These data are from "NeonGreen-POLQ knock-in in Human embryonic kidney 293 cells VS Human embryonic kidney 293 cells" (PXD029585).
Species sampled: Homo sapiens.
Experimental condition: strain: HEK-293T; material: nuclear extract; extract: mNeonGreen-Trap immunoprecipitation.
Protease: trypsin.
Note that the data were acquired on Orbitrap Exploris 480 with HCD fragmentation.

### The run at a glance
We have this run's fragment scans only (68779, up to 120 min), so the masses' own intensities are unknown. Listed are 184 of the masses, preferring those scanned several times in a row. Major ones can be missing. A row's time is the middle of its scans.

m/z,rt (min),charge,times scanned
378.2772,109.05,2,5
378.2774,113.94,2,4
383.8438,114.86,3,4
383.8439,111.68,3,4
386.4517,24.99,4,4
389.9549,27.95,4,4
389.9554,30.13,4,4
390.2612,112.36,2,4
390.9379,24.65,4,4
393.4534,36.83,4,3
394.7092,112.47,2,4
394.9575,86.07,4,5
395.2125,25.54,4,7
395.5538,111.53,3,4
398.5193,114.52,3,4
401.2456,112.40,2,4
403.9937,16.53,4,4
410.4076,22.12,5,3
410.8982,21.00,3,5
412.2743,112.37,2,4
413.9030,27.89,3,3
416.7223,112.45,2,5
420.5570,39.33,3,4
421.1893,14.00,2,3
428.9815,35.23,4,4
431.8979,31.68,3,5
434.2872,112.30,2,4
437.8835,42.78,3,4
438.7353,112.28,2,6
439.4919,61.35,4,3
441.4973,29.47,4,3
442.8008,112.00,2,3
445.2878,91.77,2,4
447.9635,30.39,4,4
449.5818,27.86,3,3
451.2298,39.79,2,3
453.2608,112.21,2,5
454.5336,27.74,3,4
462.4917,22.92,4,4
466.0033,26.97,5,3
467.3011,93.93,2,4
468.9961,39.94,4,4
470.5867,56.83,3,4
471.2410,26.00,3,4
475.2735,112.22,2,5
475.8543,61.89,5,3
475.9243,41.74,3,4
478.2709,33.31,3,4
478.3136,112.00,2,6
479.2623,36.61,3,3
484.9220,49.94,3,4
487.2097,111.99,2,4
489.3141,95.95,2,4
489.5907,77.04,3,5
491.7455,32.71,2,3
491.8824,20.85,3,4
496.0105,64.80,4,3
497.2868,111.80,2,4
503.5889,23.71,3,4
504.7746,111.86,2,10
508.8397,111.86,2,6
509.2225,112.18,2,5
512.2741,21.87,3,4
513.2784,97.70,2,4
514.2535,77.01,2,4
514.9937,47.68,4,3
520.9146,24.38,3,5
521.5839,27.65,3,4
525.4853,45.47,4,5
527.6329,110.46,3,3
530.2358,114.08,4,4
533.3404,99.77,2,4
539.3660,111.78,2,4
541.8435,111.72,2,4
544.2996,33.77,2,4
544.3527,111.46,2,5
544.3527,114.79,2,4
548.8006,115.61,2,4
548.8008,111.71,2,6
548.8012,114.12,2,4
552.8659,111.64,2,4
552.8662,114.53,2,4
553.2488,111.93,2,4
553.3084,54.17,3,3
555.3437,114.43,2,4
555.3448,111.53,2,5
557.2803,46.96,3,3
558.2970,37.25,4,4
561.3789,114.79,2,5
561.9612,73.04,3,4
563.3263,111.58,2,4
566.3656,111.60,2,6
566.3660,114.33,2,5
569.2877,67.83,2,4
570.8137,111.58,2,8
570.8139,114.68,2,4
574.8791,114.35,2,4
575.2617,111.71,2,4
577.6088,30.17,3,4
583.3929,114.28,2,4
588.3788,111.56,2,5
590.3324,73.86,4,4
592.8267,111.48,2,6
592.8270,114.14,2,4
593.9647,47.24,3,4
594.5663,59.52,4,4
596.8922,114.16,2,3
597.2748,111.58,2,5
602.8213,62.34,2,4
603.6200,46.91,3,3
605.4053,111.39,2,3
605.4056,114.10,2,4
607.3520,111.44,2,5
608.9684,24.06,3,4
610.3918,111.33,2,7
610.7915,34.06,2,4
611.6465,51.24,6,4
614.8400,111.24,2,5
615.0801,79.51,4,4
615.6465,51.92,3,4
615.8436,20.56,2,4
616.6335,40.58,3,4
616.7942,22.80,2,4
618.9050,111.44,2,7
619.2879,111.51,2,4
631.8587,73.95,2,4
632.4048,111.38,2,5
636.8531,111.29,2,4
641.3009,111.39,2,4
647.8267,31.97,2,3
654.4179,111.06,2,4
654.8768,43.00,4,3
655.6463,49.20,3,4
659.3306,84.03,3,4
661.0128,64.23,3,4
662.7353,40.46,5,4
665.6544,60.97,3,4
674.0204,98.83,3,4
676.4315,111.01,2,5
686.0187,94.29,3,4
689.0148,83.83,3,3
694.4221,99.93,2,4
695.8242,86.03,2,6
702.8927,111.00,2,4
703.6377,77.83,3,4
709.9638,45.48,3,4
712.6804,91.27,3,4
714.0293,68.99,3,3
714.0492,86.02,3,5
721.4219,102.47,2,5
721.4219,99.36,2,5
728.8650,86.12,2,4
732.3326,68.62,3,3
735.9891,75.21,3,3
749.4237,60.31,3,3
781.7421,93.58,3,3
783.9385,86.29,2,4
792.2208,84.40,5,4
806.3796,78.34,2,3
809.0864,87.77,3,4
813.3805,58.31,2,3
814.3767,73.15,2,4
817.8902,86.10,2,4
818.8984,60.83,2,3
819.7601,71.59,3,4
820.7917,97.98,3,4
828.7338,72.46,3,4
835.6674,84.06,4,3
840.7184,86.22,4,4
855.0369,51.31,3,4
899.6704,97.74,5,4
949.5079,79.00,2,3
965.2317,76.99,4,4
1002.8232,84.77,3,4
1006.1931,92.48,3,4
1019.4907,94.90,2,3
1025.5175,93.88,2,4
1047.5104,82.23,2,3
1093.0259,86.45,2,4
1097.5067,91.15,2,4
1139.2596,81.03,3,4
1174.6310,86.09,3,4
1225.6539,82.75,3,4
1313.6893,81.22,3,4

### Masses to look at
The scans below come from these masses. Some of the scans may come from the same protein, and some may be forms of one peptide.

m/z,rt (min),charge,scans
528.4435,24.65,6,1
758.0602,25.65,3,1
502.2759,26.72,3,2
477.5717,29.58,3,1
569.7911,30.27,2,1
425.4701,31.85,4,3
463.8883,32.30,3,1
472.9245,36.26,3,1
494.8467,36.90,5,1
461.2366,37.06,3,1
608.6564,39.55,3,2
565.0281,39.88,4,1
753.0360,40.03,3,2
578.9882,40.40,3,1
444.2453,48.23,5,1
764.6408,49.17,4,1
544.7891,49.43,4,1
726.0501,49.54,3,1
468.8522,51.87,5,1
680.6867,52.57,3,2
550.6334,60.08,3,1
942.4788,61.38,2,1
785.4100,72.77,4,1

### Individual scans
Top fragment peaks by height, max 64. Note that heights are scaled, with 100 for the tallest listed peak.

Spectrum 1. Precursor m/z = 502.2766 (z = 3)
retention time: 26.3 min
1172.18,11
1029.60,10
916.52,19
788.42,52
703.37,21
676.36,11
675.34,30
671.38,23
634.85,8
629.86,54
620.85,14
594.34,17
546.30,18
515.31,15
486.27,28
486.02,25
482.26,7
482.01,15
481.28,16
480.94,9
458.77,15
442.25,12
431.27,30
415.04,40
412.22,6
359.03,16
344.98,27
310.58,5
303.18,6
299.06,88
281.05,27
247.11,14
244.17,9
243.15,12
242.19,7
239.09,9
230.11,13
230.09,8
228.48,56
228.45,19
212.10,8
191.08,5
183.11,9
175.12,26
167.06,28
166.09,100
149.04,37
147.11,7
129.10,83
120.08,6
Shortlist:
1) VM[+15.9949]AGTLKLEDKQR	secure, 99%
Protein: Pescadillo homolog (PES1, O00541)
Identified fragments: 175.12 [y1+] | 183.11 [b2-CH4SO+] | 212.10 [int AGT-H2O] | 230.11 [int AGT] | 247.11 [b2+] | 303.18 [y2+] | 431.27 [y3+] | 458.77 [y7++] | 480.94 [precursor-CH4SO+++] | 515.31 [y8++] | 546.30 [y4+] | 594.34 [y10++] | 629.86 [y11++] | 671.38 [y12-CH4SO++] | 675.34 [y5+] | 703.37 [y12++] | 788.42 [y6+] | 916.52 [y7+] | 1029.60 [y8+]

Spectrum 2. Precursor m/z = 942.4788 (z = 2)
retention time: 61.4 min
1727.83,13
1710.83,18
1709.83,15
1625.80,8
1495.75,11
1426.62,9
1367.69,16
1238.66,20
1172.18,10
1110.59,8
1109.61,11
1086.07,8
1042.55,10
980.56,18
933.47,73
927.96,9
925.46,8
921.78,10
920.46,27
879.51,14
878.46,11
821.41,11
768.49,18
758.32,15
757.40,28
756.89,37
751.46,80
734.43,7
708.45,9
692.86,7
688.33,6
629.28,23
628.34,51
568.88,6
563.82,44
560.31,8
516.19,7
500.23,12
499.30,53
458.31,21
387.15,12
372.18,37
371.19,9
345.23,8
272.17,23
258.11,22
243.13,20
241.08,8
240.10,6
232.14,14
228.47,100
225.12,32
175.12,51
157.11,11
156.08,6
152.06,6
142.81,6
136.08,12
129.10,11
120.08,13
Shortlist:
1) [+42.0106]-SLEQEEETQPGRLLGR	secure, 99%
Protein: Sideroflexin-4 (SFXN4, Q6P4A7)
Identified fragments: 157.11 [y1-H2O+] | 175.12 [y1+] | 225.12 [b2-H2O+] | 232.14 [y2+] | 240.10 [int EQ-H2O] | 243.13 [b2+] | 258.11 [int EQ] | 345.23 [y3+] | 371.19 [int LEQ] | 372.18 [b3+] | 387.15 [int EQE] | 458.31 [y4+] | 499.30 [y9++] | 500.23 [b4+] | 516.19 [int EQEE] | 563.82 [y10++] | 628.34 [y11++] | 629.28 [b5+] | 692.86 [y12++] | 751.46 [y7-NH3+] | 756.89 [y13++] | 758.32 [b6+] | 768.49 [y7+] | 821.41 [y14++] | 879.51 [y8-NH3+] | 933.47 [precursor-H2O++] | 980.56 [y9-NH3+] | 1109.61 [y10-NH3+] | 1238.66 [y11-NH3+] | 1367.69 [y12-NH3+] | 1495.75 [y13-NH3+] | 1709.83 [b15+] | 1710.83 [b15+ isotope]

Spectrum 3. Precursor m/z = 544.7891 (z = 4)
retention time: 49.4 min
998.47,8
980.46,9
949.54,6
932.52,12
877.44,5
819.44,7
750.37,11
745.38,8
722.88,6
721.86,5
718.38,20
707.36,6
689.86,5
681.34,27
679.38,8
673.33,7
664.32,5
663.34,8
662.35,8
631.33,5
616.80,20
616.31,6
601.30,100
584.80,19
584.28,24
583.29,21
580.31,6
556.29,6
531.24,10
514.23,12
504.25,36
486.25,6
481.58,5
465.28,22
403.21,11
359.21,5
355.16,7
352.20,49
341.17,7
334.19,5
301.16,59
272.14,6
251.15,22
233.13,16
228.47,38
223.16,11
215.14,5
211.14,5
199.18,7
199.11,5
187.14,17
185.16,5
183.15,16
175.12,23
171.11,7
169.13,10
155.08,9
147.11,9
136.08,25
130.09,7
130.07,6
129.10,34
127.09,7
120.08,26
Shortlist:
1) TIHLPEQLKEDGTLPTNNR	secure, 99%
Protein: Testis-expressed protein 10 (TEX10, Q9NXF1)
Identified fragments: 171.11 [int PT-CO] | 175.12 [y1+] | 183.15 [int LP-CO] | 187.14 [a2+] | 199.11 [int PT] | 211.14 [int LP] | 215.14 [b2+] | 223.16 [int IH-CO] | 251.15 [int IH] | 272.14 [y2-NH3+] | 301.16 [y5++] | 334.19 [b3-H2O+] | 352.20 [b3+] | 355.16 [int PEQ] | 403.21 [y3+] | 465.28 [b4+] | 486.25 [int LKED] | 504.25 [y4+] | 583.29 [y5-H2O+] | 584.28 [y5-NH3+] | 601.30 [y5+] | 819.44 [b7+] | 932.52 [b8+]

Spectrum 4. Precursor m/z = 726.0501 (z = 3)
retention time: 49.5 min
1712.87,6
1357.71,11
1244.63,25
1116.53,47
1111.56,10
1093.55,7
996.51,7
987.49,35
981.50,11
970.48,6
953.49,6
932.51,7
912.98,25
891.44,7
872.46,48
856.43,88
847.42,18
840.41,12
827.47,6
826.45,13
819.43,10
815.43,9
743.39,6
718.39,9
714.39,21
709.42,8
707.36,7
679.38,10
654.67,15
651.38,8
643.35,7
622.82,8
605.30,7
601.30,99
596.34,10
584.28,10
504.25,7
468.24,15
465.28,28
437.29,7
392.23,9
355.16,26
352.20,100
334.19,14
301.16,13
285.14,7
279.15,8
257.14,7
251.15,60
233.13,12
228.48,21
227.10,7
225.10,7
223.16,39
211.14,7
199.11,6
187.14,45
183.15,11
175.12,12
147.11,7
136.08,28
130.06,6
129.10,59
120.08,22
Same neutral mass as scan 3, in a different charge state and at about the same time. Recurring here: that scan's b3+, b4+, b7+, b8+, y1+, y4+, y5+ and y5++.
Shortlist:
1) TIHLPEQLKEDGTLPTNNR	secure, 99%
Protein: Testis-expressed protein 10 (TEX10, Q9NXF1)
Identified fragments: 175.12 [y1+] | 183.15 [int LP-CO] | 187.14 [a2+] | 199.11 [int PT] | 211.14 [int LP] | 223.16 [int IH-CO] | 227.10 [int PE] | 251.15 [int IH] | 301.16 [y5++] | 334.19 [b3-H2O+] | 352.20 [b3+] | 355.16 [int PEQ] | 437.29 [a4+] | 465.28 [b4+] | 468.24 [int LPEQ] | 504.25 [y4+] | 584.28 [y5-NH3+] | 596.34 [int PEQLK] | 601.30 [y5+] | 622.82 [y11++] | 654.67 [y17+++] | 714.39 [y6+] | 743.39 [y13++] | 815.43 [y7+] | 819.43 [b7+] | 847.42 [y15-H2O++] | 856.43 [y15++] | 872.46 [y8+] | 912.98 [y16++] | 932.51 [b8+] | 981.50 [y17++] | 987.49 [y9+] | 1116.53 [y10+] | 1244.63 [y11+] | 1357.71 [y12+]

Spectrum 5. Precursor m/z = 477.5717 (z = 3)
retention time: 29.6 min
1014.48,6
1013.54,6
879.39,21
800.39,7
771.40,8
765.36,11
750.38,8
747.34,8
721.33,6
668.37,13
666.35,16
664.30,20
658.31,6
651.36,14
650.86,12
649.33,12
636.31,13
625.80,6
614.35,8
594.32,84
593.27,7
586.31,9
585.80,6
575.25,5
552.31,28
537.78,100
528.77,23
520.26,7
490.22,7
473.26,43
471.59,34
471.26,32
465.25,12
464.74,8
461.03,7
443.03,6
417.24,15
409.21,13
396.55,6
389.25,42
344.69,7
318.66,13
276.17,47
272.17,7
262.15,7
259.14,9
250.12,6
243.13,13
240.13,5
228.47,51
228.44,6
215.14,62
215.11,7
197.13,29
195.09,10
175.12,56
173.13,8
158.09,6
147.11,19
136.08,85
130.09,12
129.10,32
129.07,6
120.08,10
Shortlist:
1) YERGSATNYITR	secure, 99%
Protein: Pescadillo homolog (PES1, O00541)
Identified fragments: 136.08 [immonium Y] | 158.09 [y1-NH3+] | 175.12 [y1+] | 259.14 [y2-NH3+] | 276.17 [y2+] | 389.25 [y3+] | 552.31 [y4+] | 575.25 [b5-H2O+] | 593.27 [b5+] | 625.80 [y11-NH3++] | 636.31 [a6+] | 649.33 [y5-NH3+] | 664.30 [b6+] | 666.35 [y5+] | 747.34 [b7-H2O+] | 750.38 [y6-NH3+] | 765.36 [b7+] | 879.39 [b8+]

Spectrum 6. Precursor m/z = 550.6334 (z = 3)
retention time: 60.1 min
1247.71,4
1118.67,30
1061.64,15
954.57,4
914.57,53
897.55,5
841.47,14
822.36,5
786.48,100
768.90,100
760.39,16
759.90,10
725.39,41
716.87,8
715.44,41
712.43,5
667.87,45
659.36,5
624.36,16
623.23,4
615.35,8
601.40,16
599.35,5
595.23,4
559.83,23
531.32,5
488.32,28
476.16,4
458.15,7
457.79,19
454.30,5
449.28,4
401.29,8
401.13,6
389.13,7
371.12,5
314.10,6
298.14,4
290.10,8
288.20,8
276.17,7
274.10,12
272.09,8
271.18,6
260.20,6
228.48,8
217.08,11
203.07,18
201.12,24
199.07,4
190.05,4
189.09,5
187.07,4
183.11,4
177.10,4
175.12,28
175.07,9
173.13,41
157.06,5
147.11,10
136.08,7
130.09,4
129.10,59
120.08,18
Shortlist:
1) ISDSEGFKANLSLLR	secure, 99%
Protein: Splicing factor, proline- and glutamine-rich (SFPQ, P23246)
Identified fragments: 120.08 [immonium F] | 173.13 [a2+] | 175.07 [int SD-CO] | 175.12 [y1+] | 183.11 [b2-H2O+] | 187.07 [int EG] | 189.09 [int SE-CO] | 199.07 [int SE-H2O] | 201.12 [b2+] | 203.07 [int SD] | 217.08 [int SE] | 271.18 [y2-NH3+] | 272.09 [int SDS-H2O] | 274.10 [int SEG] | 276.17 [int FK] | 288.20 [y2+] | 290.10 [int SDS] | 298.14 [b3-H2O+] | 389.13 [int DSEG] | 401.29 [y3+] | 449.28 [y8-NH3++] | 457.79 [y8++] | 488.32 [y4+] | 531.32 [y9++] | 559.83 [y10++] | 601.40 [y5+] | 615.35 [y11-H2O++] | 624.36 [y11++] | 659.36 [y12-NH3++] | 667.87 [y12++] | 715.44 [y6+] | 716.87 [y13-NH3++] | 725.39 [y13++] | 759.90 [y14-H2O++] | 760.39 [y14-NH3++] | 768.90 [y14++] | 786.48 [y7+] | 897.55 [y8-NH3+] | 914.57 [y8+] | 1061.64 [y9+] | 1118.67 [y10+] | 1247.71 [y11+]

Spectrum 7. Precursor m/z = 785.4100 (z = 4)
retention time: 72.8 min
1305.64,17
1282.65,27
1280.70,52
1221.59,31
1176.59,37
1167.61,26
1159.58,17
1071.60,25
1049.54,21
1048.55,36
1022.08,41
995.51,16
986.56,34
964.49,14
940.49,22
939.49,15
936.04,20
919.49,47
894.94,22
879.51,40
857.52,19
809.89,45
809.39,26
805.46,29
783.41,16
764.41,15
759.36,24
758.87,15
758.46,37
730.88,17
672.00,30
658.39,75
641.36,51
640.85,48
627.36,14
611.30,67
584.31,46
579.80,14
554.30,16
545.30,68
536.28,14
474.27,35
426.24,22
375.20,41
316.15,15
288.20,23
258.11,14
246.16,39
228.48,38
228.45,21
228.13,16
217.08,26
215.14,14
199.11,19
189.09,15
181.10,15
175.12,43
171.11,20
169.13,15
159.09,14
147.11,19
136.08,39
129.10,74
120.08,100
Shortlist:
1) KAPLHNLTYELPTLNQEQENFLAVEAR	secure, 99%
Protein: Mis18-binding protein 1 (MIS18BP1, Q6P0N0)
Identified fragments: 120.08 [immonium F] | 136.08 [immonium Y] | 171.11 [int AV] | 175.12 [y1+] | 181.10 [int PT-H2O] | 199.11 [int PT] | 215.14 [int LT] | 228.13 [int NL] | 246.16 [y2+] | 258.11 [int QE] | 375.20 [y3+] | 426.24 [int PTLN] | 474.27 [y4+] | 545.30 [y5+] | 554.30 [int PTLNQ] | 579.80 [y10-H2O++] | 584.31 [b10++] | 640.85 [b11++] | 641.36 [y6-NH3+] | 658.39 [y6+] | 805.46 [y7+] | 919.49 [y8+] | 1048.55 [y9+] | 1159.58 [y10-NH3+] | 1167.61 [b10+] | 1176.59 [y10+] | 1280.70 [b11+] | 1305.64 [y11+]

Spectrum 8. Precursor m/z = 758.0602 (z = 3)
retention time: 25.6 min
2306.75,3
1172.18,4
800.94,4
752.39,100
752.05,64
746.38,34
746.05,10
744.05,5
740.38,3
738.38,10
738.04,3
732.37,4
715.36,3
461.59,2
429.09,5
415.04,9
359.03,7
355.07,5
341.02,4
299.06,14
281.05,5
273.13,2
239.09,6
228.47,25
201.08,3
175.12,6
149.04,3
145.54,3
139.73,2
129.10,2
Shortlist: not identified

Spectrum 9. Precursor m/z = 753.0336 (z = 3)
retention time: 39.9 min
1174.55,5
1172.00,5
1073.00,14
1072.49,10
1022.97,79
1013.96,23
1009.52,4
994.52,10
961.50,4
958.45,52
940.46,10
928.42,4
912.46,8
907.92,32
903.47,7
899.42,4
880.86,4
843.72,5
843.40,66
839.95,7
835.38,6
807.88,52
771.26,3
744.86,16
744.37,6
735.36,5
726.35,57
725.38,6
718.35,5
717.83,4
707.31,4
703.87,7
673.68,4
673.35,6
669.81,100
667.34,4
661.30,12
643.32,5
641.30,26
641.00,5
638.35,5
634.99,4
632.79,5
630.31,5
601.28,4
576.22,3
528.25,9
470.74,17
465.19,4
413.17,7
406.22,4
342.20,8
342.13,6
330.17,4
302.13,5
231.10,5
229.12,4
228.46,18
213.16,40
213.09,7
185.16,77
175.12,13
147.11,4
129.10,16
Shortlist:
1) IVETEAYLGPEDEAAHSRGGR	secure, 99%
Protein: DNA-3-methyladenine glycosylase (MPG, P29372)
Identified fragments: 175.12 [y1+] | 185.16 [a2+] | 213.09 [int ET-H2O] | 213.16 [b2+] | 229.12 [int VE] | 231.10 [int ET] | 302.13 [int TEA] | 330.17 [int VET] | 342.13 [int PED] | 342.20 [b3+] | 406.22 [y8++] | 470.74 [y9++] | 528.25 [y10++] | 632.79 [y12-NH3++] | 641.30 [y12++] | 661.30 [y13-NH3++] | 669.81 [y13++] | 717.83 [y14-NH3++] | 726.35 [y14++] | 807.88 [y15++] | 843.40 [y16++] | 899.42 [y17-NH3++] | 907.92 [y17++] | 958.45 [y18++] | 1013.96 [y19-H2O++] | 1022.97 [y19++]

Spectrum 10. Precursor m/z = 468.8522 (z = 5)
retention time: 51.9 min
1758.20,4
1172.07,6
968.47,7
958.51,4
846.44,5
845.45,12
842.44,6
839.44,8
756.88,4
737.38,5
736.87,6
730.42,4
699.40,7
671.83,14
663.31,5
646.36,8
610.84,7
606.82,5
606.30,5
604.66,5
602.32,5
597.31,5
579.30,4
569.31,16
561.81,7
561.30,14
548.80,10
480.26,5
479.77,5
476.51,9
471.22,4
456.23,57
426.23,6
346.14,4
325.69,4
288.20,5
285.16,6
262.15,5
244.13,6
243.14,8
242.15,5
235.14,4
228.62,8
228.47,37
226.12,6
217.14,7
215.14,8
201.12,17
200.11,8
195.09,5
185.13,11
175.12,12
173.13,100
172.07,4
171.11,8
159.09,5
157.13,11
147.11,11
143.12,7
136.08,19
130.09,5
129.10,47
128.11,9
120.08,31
Shortlist:
1) SLESIKGIAVMDKEGNVLGHSR	secure, 99%
Protein: Sideroflexin-4 (SFXN4, Q6P4A7)
Identified fragments: 143.12 [int GI-CO] | 157.13 [int IA-CO] | 171.11 [int GI] | 172.07 [int GN] | 173.13 [a2+] | 175.12 [y1+] | 185.13 [int IA] | 195.09 [int GH] | 200.11 [y3++] | 201.12 [b2+] | 215.14 [int LE-CO] | 228.62 [y4++] | 242.15 [int GIA] | 243.14 [int LE] | 244.13 [int DK] | 262.15 [y2+] | 285.16 [y5++] | 325.69 [y6-H2O++] | 346.14 [int VMD] | 456.23 [y4+] | 548.80 [y10++] | 569.31 [y5+] | 597.31 [y11-H2O++] | 606.30 [y11++] | 663.31 [y12-NH3++] | 671.83 [y12++] | 756.88 [y14++] | 839.44 [y8+]

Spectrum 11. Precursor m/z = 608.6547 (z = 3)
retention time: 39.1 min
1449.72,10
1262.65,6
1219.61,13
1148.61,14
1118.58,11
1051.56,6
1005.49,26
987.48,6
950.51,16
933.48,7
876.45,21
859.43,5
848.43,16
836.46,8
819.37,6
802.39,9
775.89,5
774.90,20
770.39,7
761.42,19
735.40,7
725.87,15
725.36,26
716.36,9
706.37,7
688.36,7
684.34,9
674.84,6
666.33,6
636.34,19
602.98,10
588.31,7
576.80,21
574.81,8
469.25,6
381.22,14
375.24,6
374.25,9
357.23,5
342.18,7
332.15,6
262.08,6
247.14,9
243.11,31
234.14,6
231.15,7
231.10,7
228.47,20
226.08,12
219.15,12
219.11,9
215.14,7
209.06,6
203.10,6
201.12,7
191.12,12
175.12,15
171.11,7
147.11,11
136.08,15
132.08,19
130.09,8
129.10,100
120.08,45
Shortlist:
1) KFVTETLEDGSRLNSK	secure, 99%
Protein: Testis-expressed protein 10 (TEX10, Q9NXF1)
Identified fragments: 120.08 [immonium F] | 129.10 [y1-H2O+] | 130.09 [y1-NH3+] | 147.11 [y1+] | 234.14 [y2+] | 332.15 [int TET] | 357.23 [b3-H2O+] | 375.24 [b3+] | 381.22 [y7++] | 588.31 [b5-NH3+] | 602.98 [precursor-NH3+++] | 666.33 [y12-NH3++] | 674.84 [y12++] | 688.36 [b6-H2O+] | 706.37 [b6+] | 716.36 [y13-H2O++] | 725.36 [y13++] | 761.42 [y7+] | 774.90 [y14++] | 848.43 [y15++] | 859.43 [y8-NH3+] | 876.45 [y8+] | 987.48 [y9-H2O+] | 1005.49 [y9+] | 1118.58 [y10+] | 1219.61 [y11+] | 1449.72 [y13+]

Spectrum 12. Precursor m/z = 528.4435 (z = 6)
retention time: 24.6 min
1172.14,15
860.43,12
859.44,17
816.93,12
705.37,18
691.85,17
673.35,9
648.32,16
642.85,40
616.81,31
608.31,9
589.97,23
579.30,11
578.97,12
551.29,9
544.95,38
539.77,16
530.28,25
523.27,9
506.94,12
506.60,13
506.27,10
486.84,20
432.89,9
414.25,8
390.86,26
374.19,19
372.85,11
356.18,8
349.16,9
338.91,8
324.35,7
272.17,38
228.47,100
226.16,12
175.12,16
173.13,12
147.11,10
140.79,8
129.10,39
Shortlist:
1) GGKMPGGPKPGGGPGLSTPGGHPKPPHRGGGEPR	probable, 90%
Protein: Splicing factor, proline- and glutamine-rich (SFPQ, P23246)
Identified fragments: 175.12 [y1+] | 272.17 [y2+] | 349.16 [int PGGH] | 356.18 [b4-H2O+] | 374.19 [b4+] | 530.28 [y10++] | 539.77 [b13++] | 544.95 [y16+++] | 579.30 [b14-H2O++] | 608.31 [b15-NH3++] | 616.81 [b15++] | 642.85 [y12++] | 673.35 [b16++] | 816.93 [y16++]

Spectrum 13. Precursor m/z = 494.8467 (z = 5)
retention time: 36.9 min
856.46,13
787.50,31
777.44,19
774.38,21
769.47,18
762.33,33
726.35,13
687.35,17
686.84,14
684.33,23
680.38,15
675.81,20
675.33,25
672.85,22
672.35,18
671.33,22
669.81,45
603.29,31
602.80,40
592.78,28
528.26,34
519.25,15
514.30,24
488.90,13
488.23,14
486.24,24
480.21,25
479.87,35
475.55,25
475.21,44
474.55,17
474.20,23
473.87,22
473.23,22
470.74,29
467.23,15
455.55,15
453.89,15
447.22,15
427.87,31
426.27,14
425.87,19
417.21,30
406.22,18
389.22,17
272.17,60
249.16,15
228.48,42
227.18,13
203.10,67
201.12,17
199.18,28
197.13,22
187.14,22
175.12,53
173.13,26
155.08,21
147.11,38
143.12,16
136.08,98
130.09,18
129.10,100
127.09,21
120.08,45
Compared with scan 9, this peptide measures about 213.12 Da heavier. Recurring here: that scan's y1+, y8++, y9++, y10++, y13++ and y14++.
Shortlist:
1) GRIVETEAYLGPEDEAAHSRGGR	probable, 90%
Protein: DNA-3-methyladenine glycosylase (MPG, P29372)
Identified fragments: 136.08 [immonium Y] | 175.12 [y1+] | 406.22 [y8++] | 427.87 [y12+++] | 470.74 [y9++] | 519.25 [y10-H2O++] | 528.26 [y10++] | 592.78 [y11++] | 669.81 [y13++] | 726.35 [y14++] | 856.46 [b8+]

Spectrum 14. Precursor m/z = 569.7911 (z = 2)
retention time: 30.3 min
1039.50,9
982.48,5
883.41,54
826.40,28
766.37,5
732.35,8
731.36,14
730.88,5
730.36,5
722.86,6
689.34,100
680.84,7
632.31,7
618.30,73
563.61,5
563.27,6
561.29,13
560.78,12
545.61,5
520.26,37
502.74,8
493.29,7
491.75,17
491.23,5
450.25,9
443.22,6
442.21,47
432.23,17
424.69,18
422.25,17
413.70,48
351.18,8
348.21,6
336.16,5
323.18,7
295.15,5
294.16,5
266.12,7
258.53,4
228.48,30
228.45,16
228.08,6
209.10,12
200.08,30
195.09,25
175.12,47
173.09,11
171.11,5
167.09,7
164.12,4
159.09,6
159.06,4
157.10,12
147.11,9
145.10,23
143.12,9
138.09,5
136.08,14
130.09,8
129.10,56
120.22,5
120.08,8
Shortlist:
1) VGVGHAGEWAR	secure, 99%
Protein: DNA-3-methyladenine glycosylase (MPG, P29372)
Identified fragments: 129.10 [a2+] | 157.10 [b2+] | 159.09 [immonium W] | 167.09 [int GH-CO] | 175.12 [y1+] | 195.09 [int GH] | 209.10 [int HA] | 266.12 [int GHA] | 294.16 [int VGH] | 336.16 [y6-H2O++] | 351.18 [int GVGH] | 413.70 [y7++] | 422.25 [a5+] | 432.23 [y3+] | 442.21 [y8++] | 450.25 [b5+] | 491.75 [y9++] | 520.26 [y10++] | 560.78 [precursor-H2O++] | 561.29 [precursor-H2O++ isotope] | 618.30 [y5+] | 689.34 [y6+] | 826.40 [y7+] | 883.41 [y8+] | 982.48 [y9+] | 1039.50 [y10+]

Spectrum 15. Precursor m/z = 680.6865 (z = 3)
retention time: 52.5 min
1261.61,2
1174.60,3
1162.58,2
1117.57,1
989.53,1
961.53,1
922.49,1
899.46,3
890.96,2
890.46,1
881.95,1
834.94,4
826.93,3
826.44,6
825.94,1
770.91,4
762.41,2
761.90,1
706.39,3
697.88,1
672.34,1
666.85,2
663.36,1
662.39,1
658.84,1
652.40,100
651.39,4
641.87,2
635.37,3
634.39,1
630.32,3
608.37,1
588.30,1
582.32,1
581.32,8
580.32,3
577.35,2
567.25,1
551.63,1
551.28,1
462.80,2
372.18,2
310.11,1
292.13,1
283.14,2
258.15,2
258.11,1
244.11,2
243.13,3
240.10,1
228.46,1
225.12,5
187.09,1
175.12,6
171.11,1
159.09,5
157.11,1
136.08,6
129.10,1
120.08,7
Compared with scan 2, the neutral mass is about 156.09 Da heavier. The peaks in common include scan 2's b2+, b3+ and y1+. Moved by the same mass, divided by the ion's charge: that scan's y9++ to 577.35 (y10++ here), y10++ to 641.87 (y11++ here), y11++ to 706.39 (y12++ here), y12++ to 770.91 (y13++ here), y13++ to 834.94 (y14++ here).
Shortlist:
1) [+42.0106]-SLEQEEETQPGRLLGRR	secure, 99%
Protein: Sideroflexin-4 (SFXN4, Q6P4A7)
Identified fragments: 157.11 [y1-H2O+] | 175.12 [y1+] | 225.12 [b2-H2O+] | 243.13 [b2+] | 372.18 [b3+] | 462.80 [y8++] | 577.35 [y10++] | 641.87 [y11++] | 697.88 [y12-NH3++] | 706.39 [y12++] | 761.90 [y13-H2O++] | 762.41 [y13-NH3++] | 770.91 [y13++] | 825.94 [y14-H2O++] | 834.94 [y14++] | 890.46 [y15-H2O++] | 890.96 [y15-NH3++] | 899.46 [y15++]

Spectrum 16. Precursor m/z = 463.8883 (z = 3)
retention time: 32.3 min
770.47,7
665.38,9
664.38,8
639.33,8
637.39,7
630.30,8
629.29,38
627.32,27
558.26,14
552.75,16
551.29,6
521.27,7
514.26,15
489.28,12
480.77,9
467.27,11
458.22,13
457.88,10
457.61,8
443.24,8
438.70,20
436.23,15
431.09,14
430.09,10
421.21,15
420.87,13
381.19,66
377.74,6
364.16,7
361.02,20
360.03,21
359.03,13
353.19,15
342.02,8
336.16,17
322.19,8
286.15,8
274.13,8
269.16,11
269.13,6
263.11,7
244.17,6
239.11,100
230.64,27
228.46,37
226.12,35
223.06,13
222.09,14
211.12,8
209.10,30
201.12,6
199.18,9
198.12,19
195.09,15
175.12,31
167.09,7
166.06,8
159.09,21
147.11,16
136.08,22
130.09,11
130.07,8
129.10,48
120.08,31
Shortlist:
1) ERLDDWDRER	secure, 99%
Protein: YLP motif-containing protein 1 (YLPM1, P49750)
Identified fragments: 159.09 [immonium W] | 175.12 [y1+] | 230.64 [y3++] | 269.13 [b2-NH3+] | 286.15 [b2+] | 381.19 [y5++] | 420.87 [y9+++] | 421.21 [y9+++ isotope] | 438.70 [y6++] | 443.24 [y3-NH3+] | 457.88 [precursor-H2O+++] | 458.22 [precursor-NH3+++] | 514.26 [b4+] | 552.75 [y8++] | 558.26 [y4-NH3+] | 629.29 [b5+]

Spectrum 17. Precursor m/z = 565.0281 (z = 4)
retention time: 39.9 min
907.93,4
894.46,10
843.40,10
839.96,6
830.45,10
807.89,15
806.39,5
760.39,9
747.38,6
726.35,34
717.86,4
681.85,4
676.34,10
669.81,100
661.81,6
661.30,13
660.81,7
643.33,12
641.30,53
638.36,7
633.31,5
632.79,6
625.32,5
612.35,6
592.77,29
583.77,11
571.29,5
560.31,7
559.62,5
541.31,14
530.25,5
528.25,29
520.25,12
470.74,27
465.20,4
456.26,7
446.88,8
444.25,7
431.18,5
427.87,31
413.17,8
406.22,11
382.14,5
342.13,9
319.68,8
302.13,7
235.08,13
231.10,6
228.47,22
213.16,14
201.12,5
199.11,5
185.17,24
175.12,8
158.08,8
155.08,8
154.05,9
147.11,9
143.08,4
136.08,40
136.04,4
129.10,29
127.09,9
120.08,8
The same neutral mass as scan 9, at another charge and at about the same time. The peaks in common include that scan's y9++, y10++, y12++, y13++, y14++, y15++, y16++ and y17++.
Shortlist:
1) IVETEAYLGPEDEAAHSRGGR	secure, 99%
Protein: DNA-3-methyladenine glycosylase (MPG, P29372)
Identified fragments: 127.09 [int GP-CO] | 136.08 [immonium Y] | 143.08 [int AA] | 155.08 [int GP] | 175.12 [y1+] | 185.17 [a2+] | 213.16 [b2+] | 231.10 [int ET] | 302.13 [int TEA] | 342.13 [int PED] | 406.22 [y8++] | 427.87 [y12+++] | 431.18 [int ETEA] | 446.88 [y13+++] | 465.20 [int TEAY] | 470.74 [y9++] | 528.25 [y10++] | 583.77 [y11-H2O++] | 592.77 [y11++] | 625.32 [b6-H2O+] | 632.79 [y12-NH3++] | 641.30 [y12++] | 643.33 [b6+] | 661.30 [y13-NH3++] | 669.81 [y13++] | 726.35 [y14++] | 806.39 [b7+] | 807.89 [y15++] | 843.40 [y16++] | 907.93 [y17++]

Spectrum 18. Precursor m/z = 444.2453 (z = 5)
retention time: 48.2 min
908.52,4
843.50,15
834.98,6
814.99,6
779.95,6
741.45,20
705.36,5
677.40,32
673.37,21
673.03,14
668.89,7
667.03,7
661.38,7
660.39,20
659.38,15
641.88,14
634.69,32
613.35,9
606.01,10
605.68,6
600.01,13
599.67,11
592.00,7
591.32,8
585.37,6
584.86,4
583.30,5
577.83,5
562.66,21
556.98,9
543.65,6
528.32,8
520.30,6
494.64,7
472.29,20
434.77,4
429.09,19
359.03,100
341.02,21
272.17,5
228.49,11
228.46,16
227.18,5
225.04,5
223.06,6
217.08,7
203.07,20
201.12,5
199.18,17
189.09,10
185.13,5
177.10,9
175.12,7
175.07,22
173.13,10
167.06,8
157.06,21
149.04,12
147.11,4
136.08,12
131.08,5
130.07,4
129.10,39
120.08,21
Relative to scan 6, the neutral mass is about 567.31 Da heavier. Shared peaks include scan 6's b2+. Shifted by that mass, divided by the ion's charge: that scan's y8++ to 741.45 (y13++ here), y9++ to 814.99 (y14++ here), y10++ to 843.50 (y15++ here).
Shortlist:
1) ISDSEGFKANLSLLRRPGEK	secure, 99%
Protein: Splicing factor, proline- and glutamine-rich (SFPQ, P23246)
Identified fragments: 120.08 [immonium F] | 129.10 [y1-H2O+] | 130.07 [y2-NH3++] | 147.11 [y1+] | 173.13 [a2+] | 201.12 [b2+] | 494.64 [y13+++] | 528.32 [y9++] | 543.65 [y14+++] | 562.66 [y15+++] | 584.86 [y10++] | 605.68 [y16+++] | 606.01 [y16+++ isotope] | 634.69 [y17+++] | 641.88 [y11++] | 668.89 [y12-NH3++] | 673.03 [y18+++] | 673.37 [y18+++ isotope] | 677.40 [y12++] | 741.45 [y13++] | 814.99 [y14++] | 834.98 [y15-NH3++] | 843.50 [y15++]

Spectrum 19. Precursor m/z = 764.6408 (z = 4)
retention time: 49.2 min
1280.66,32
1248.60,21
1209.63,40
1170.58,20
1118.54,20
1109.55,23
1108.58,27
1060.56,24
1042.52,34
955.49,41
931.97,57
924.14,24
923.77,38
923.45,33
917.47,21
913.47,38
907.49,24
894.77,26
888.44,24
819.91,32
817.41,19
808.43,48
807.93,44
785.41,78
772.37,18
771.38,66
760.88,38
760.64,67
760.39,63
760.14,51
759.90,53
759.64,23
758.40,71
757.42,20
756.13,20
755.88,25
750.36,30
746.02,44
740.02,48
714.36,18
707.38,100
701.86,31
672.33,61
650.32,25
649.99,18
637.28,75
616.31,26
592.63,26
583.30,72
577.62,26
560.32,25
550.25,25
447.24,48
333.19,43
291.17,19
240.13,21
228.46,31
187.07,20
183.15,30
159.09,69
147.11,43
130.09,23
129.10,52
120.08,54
Shortlist:
1) LRESEGLQEQKENPHATSNSIFINWK	probable, 90%
Protein: Testis-expressed protein 10 (TEX10, Q9NXF1)
Identified fragments: 120.08 [immonium F] | 129.10 [y1-H2O+] | 130.09 [y1-NH3+] | 147.11 [y1+] | 159.09 [immonium W] | 187.07 [int EG] | 333.19 [y2+] | 447.24 [y3+] | 560.32 [y4+] | 592.63 [b15+++] | 616.31 [b16+++] | 649.99 [b17+++] | 650.32 [b17+++ isotope] | 672.33 [b6+] | 707.38 [y5+] | 714.36 [b12++] | 746.02 [b20+++] | 757.42 [a7+] | 760.14 [precursor-H2O++++] | 760.39 [precursor-H2O++++ isotope] | 760.64 [precursor-H2O++++ 2nd isotope] | 771.38 [b13++] | 785.41 [b7+] | 819.91 [b14++] | 888.44 [b15++] | 913.47 [b8+] | 1042.52 [b9+] | 1108.58 [y9+] | 1118.54 [b20++] | 1170.58 [b10+] | 1209.63 [y10+] | 1248.60 [b22++] | 1280.66 [y11+]

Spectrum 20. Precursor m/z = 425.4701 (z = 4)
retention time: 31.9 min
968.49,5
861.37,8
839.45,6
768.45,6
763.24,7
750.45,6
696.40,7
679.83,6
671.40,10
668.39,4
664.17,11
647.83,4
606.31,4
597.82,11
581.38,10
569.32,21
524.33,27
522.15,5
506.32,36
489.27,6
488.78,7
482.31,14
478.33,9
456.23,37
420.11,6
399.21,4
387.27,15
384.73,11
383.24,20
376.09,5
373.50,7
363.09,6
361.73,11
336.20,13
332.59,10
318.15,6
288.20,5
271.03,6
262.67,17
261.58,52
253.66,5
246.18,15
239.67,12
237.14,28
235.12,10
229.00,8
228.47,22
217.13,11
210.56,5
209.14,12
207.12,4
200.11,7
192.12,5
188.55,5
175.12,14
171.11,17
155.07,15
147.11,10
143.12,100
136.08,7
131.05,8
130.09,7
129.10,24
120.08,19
Compared with scan 10, this peptide measures about 641.37 Da lighter. Shared peaks include scan 10's y1+, y3++, y4+, y5+, y8+ and y11++.
Shortlist:
1) GIAVM[+15.9949]DKEGNVLGHSR	secure, 99%
Protein: Sideroflexin-4 (SFXN4, Q6P4A7)
Identified fragments: 143.12 [a2+] | 171.11 [b2+] | 175.12 [y1+] | 200.11 [y3++] | 399.21 [y3+] | 456.23 [y4+] | 569.32 [y5+] | 606.31 [y11++] | 647.83 [y12-CH4SO++] | 668.39 [y6+] | 679.83 [y12++] | 839.45 [y8+] | 968.49 [y9+]
Looks chimeric with: VRLHPFHVIR/3 at m/z 425.26, with 288.20 [y2+] | 387.27 [y3+] | 506.32 [b4+] | 524.33 [y4+] | 671.40 [y5+] | 768.45 [y6+]

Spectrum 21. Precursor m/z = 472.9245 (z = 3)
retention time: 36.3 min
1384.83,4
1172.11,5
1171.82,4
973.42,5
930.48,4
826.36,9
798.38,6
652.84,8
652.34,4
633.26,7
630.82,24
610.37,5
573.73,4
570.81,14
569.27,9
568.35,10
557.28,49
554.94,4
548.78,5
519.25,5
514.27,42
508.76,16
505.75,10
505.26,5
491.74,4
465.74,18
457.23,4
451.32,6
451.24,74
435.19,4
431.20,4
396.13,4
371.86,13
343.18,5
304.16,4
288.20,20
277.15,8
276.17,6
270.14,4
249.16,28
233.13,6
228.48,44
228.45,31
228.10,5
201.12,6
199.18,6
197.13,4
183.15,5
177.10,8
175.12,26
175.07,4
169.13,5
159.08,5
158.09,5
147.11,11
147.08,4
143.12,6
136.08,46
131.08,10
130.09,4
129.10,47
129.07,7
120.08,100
Shortlist:
1) IYLPPEASSQRR	probable, 90%
Protein: Mis18-binding protein 1 (MIS18BP1, Q6P0N0)
Identified fragments: 136.08 [immonium Y] | 158.09 [y1-NH3+] | 175.12 [y1+] | 249.16 [a2+] | 277.15 [b2+] | 343.18 [y9+++] | 457.23 [y8-NH3++] | 465.74 [y8++] | 505.26 [y9-H2O++] | 505.75 [y9-NH3++] | 514.27 [y9++] | 570.81 [y10++] | 652.34 [y11++] | 930.48 [y8+]

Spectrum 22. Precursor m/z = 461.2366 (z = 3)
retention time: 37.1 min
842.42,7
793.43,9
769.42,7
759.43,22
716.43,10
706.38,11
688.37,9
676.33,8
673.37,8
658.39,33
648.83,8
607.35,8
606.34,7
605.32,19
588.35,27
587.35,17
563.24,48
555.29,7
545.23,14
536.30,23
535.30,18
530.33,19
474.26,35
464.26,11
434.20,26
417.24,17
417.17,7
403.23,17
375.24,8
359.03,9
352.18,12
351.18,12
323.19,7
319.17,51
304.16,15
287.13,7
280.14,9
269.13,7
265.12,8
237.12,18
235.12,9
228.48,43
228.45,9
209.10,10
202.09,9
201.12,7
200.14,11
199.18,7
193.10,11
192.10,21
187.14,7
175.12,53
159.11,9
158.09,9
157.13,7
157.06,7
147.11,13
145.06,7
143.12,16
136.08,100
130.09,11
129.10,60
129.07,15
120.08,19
Against scan 11, this peptide measures about 442.25 Da lighter. The peaks in common include scan 11's b3+ and b6+. Moved by the same mass: scan 11's y7+ to 319.17 (y3+ here), y8+ to 434.20 (y4+ here), y9+ to 563.24 (y5+ here), y10+ to 676.33 (y6+ here).
Shortlist:
1) KFVTETLEDGSR	secure, 99%
Protein: Testis-expressed protein 10 (TEX10, Q9NXF1)
Identified fragments: 120.08 [immonium F] | 158.09 [y1-NH3+] | 175.12 [y1+] | 319.17 [y3+] | 375.24 [b3+] | 417.17 [y4-NH3+] | 434.20 [y4+] | 545.23 [y5-H2O+] | 563.24 [y5+] | 605.32 [b5+] | 676.33 [y6+] | 688.37 [b6-H2O+] | 706.38 [b6+]

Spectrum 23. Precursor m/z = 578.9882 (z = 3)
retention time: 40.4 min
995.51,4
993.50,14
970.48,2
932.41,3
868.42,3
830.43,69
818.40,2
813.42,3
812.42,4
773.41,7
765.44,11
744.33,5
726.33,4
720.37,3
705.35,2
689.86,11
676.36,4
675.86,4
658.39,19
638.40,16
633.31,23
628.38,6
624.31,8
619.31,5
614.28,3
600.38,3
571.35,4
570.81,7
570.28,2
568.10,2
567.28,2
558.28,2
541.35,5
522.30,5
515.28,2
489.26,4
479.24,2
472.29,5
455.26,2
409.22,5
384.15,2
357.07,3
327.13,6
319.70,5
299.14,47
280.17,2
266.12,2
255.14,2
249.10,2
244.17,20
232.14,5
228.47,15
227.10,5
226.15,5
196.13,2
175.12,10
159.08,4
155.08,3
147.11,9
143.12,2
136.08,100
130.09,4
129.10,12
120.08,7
Shortlist:
1) RSLATVHPDSSNLIPK	probable, 90%
Protein: Sideroflexin-4 (SFXN4, Q6P4A7)
Identified fragments: 129.10 [y1-H2O+] | 130.09 [y1-NH3+] | 147.11 [y1+] | 226.15 [y2-H2O+] | 244.17 [y2+] | 489.26 [b9++] | 567.28 [b11-H2O++] | 600.38 [a6+] | 624.31 [b12-H2O++] | 628.38 [b6+] | 633.31 [b12++] | 689.86 [b13++] | 765.44 [b7+]

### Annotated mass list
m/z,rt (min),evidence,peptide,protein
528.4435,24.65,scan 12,GGKMPGGPKPGGGPGLSTPGGHPKPPHRGGGEPR,SFPQ
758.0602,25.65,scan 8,unknown,-
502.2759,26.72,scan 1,VM[+15.9949]AGTLKLEDKQR,PES1
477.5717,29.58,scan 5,YERGSATNYITR,PES1
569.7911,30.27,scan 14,VGVGHAGEWAR,MPG
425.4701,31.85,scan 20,GIAVM[+15.9949]DKEGNVLGHSR,SFXN4
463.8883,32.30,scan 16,ERLDDWDRER,YLPM1
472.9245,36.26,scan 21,IYLPPEASSQRR,MIS18BP1
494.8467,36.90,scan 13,GRIVETEAYLGPEDEAAHSRGGR,MPG
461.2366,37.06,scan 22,KFVTETLEDGSR,TEX10
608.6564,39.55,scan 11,KFVTETLEDGSRLNSK,TEX10
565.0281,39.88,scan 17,IVETEAYLGPEDEAAHSRGGR,MPG
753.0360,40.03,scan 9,IVETEAYLGPEDEAAHSRGGR,MPG
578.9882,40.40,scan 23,RSLATVHPDSSNLIPK,SFXN4
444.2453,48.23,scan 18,ISDSEGFKANLSLLRRPGEK,SFPQ
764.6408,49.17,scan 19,LRESEGLQEQKENPHATSNSIFINWK,TEX10
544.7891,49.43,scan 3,TIHLPEQLKEDGTLPTNNR,TEX10
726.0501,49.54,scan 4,TIHLPEQLKEDGTLPTNNR,TEX10
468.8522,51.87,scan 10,SLESIKGIAVMDKEGNVLGHSR,SFXN4
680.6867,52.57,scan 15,[+42.0106]-SLEQEEETQPGRLLGRR,SFXN4
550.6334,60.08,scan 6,ISDSEGFKANLSLLR,SFPQ
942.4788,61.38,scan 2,[+42.0106]-SLEQEEETQPGRLLGR,SFXN4
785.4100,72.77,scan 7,KAPLHNLTYELPTLNQEQENFLAVEAR,MIS18BP1

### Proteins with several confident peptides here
- Scans 1 and 5: 2 peptides of Pescadillo homolog (PES1, O00541). These scans cover residues 9-20 and 511-523 of its 588 residues.
- Scans 2, 10, 15, 20 and 23: 5 peptides of Sideroflexin-4 (SFXN4, Q6P4A7). These scans cover residues 2-18, 91-106 and 218-239 of its 337 residues.
- Scans 3, 4, 11, 19 and 22: 4 peptides of Testis-expressed protein 10 (TEX10, Q9NXF1). These scans cover residues 37-55, 245-270 and 462-477 of its 929 residues.
- Scans 6, 12 and 18: 3 peptides of Splicing factor, proline- and glutamine-rich (SFPQ, P23246). These scans cover residues 209-242 and 272-291 of its 707 residues.
- Scans 7 and 21: 2 peptides of Mis18-binding protein 1 (MIS18BP1, Q6P0N0). These scans cover residues 11-22 and 211-237 of its 1132 residues.
- Scans 9, 13, 14 and 17: 3 peptides of DNA-3-methyladenine glycosylase (MPG, P29372). These scans cover residues 119-141 and 262-272 of its 298 residues.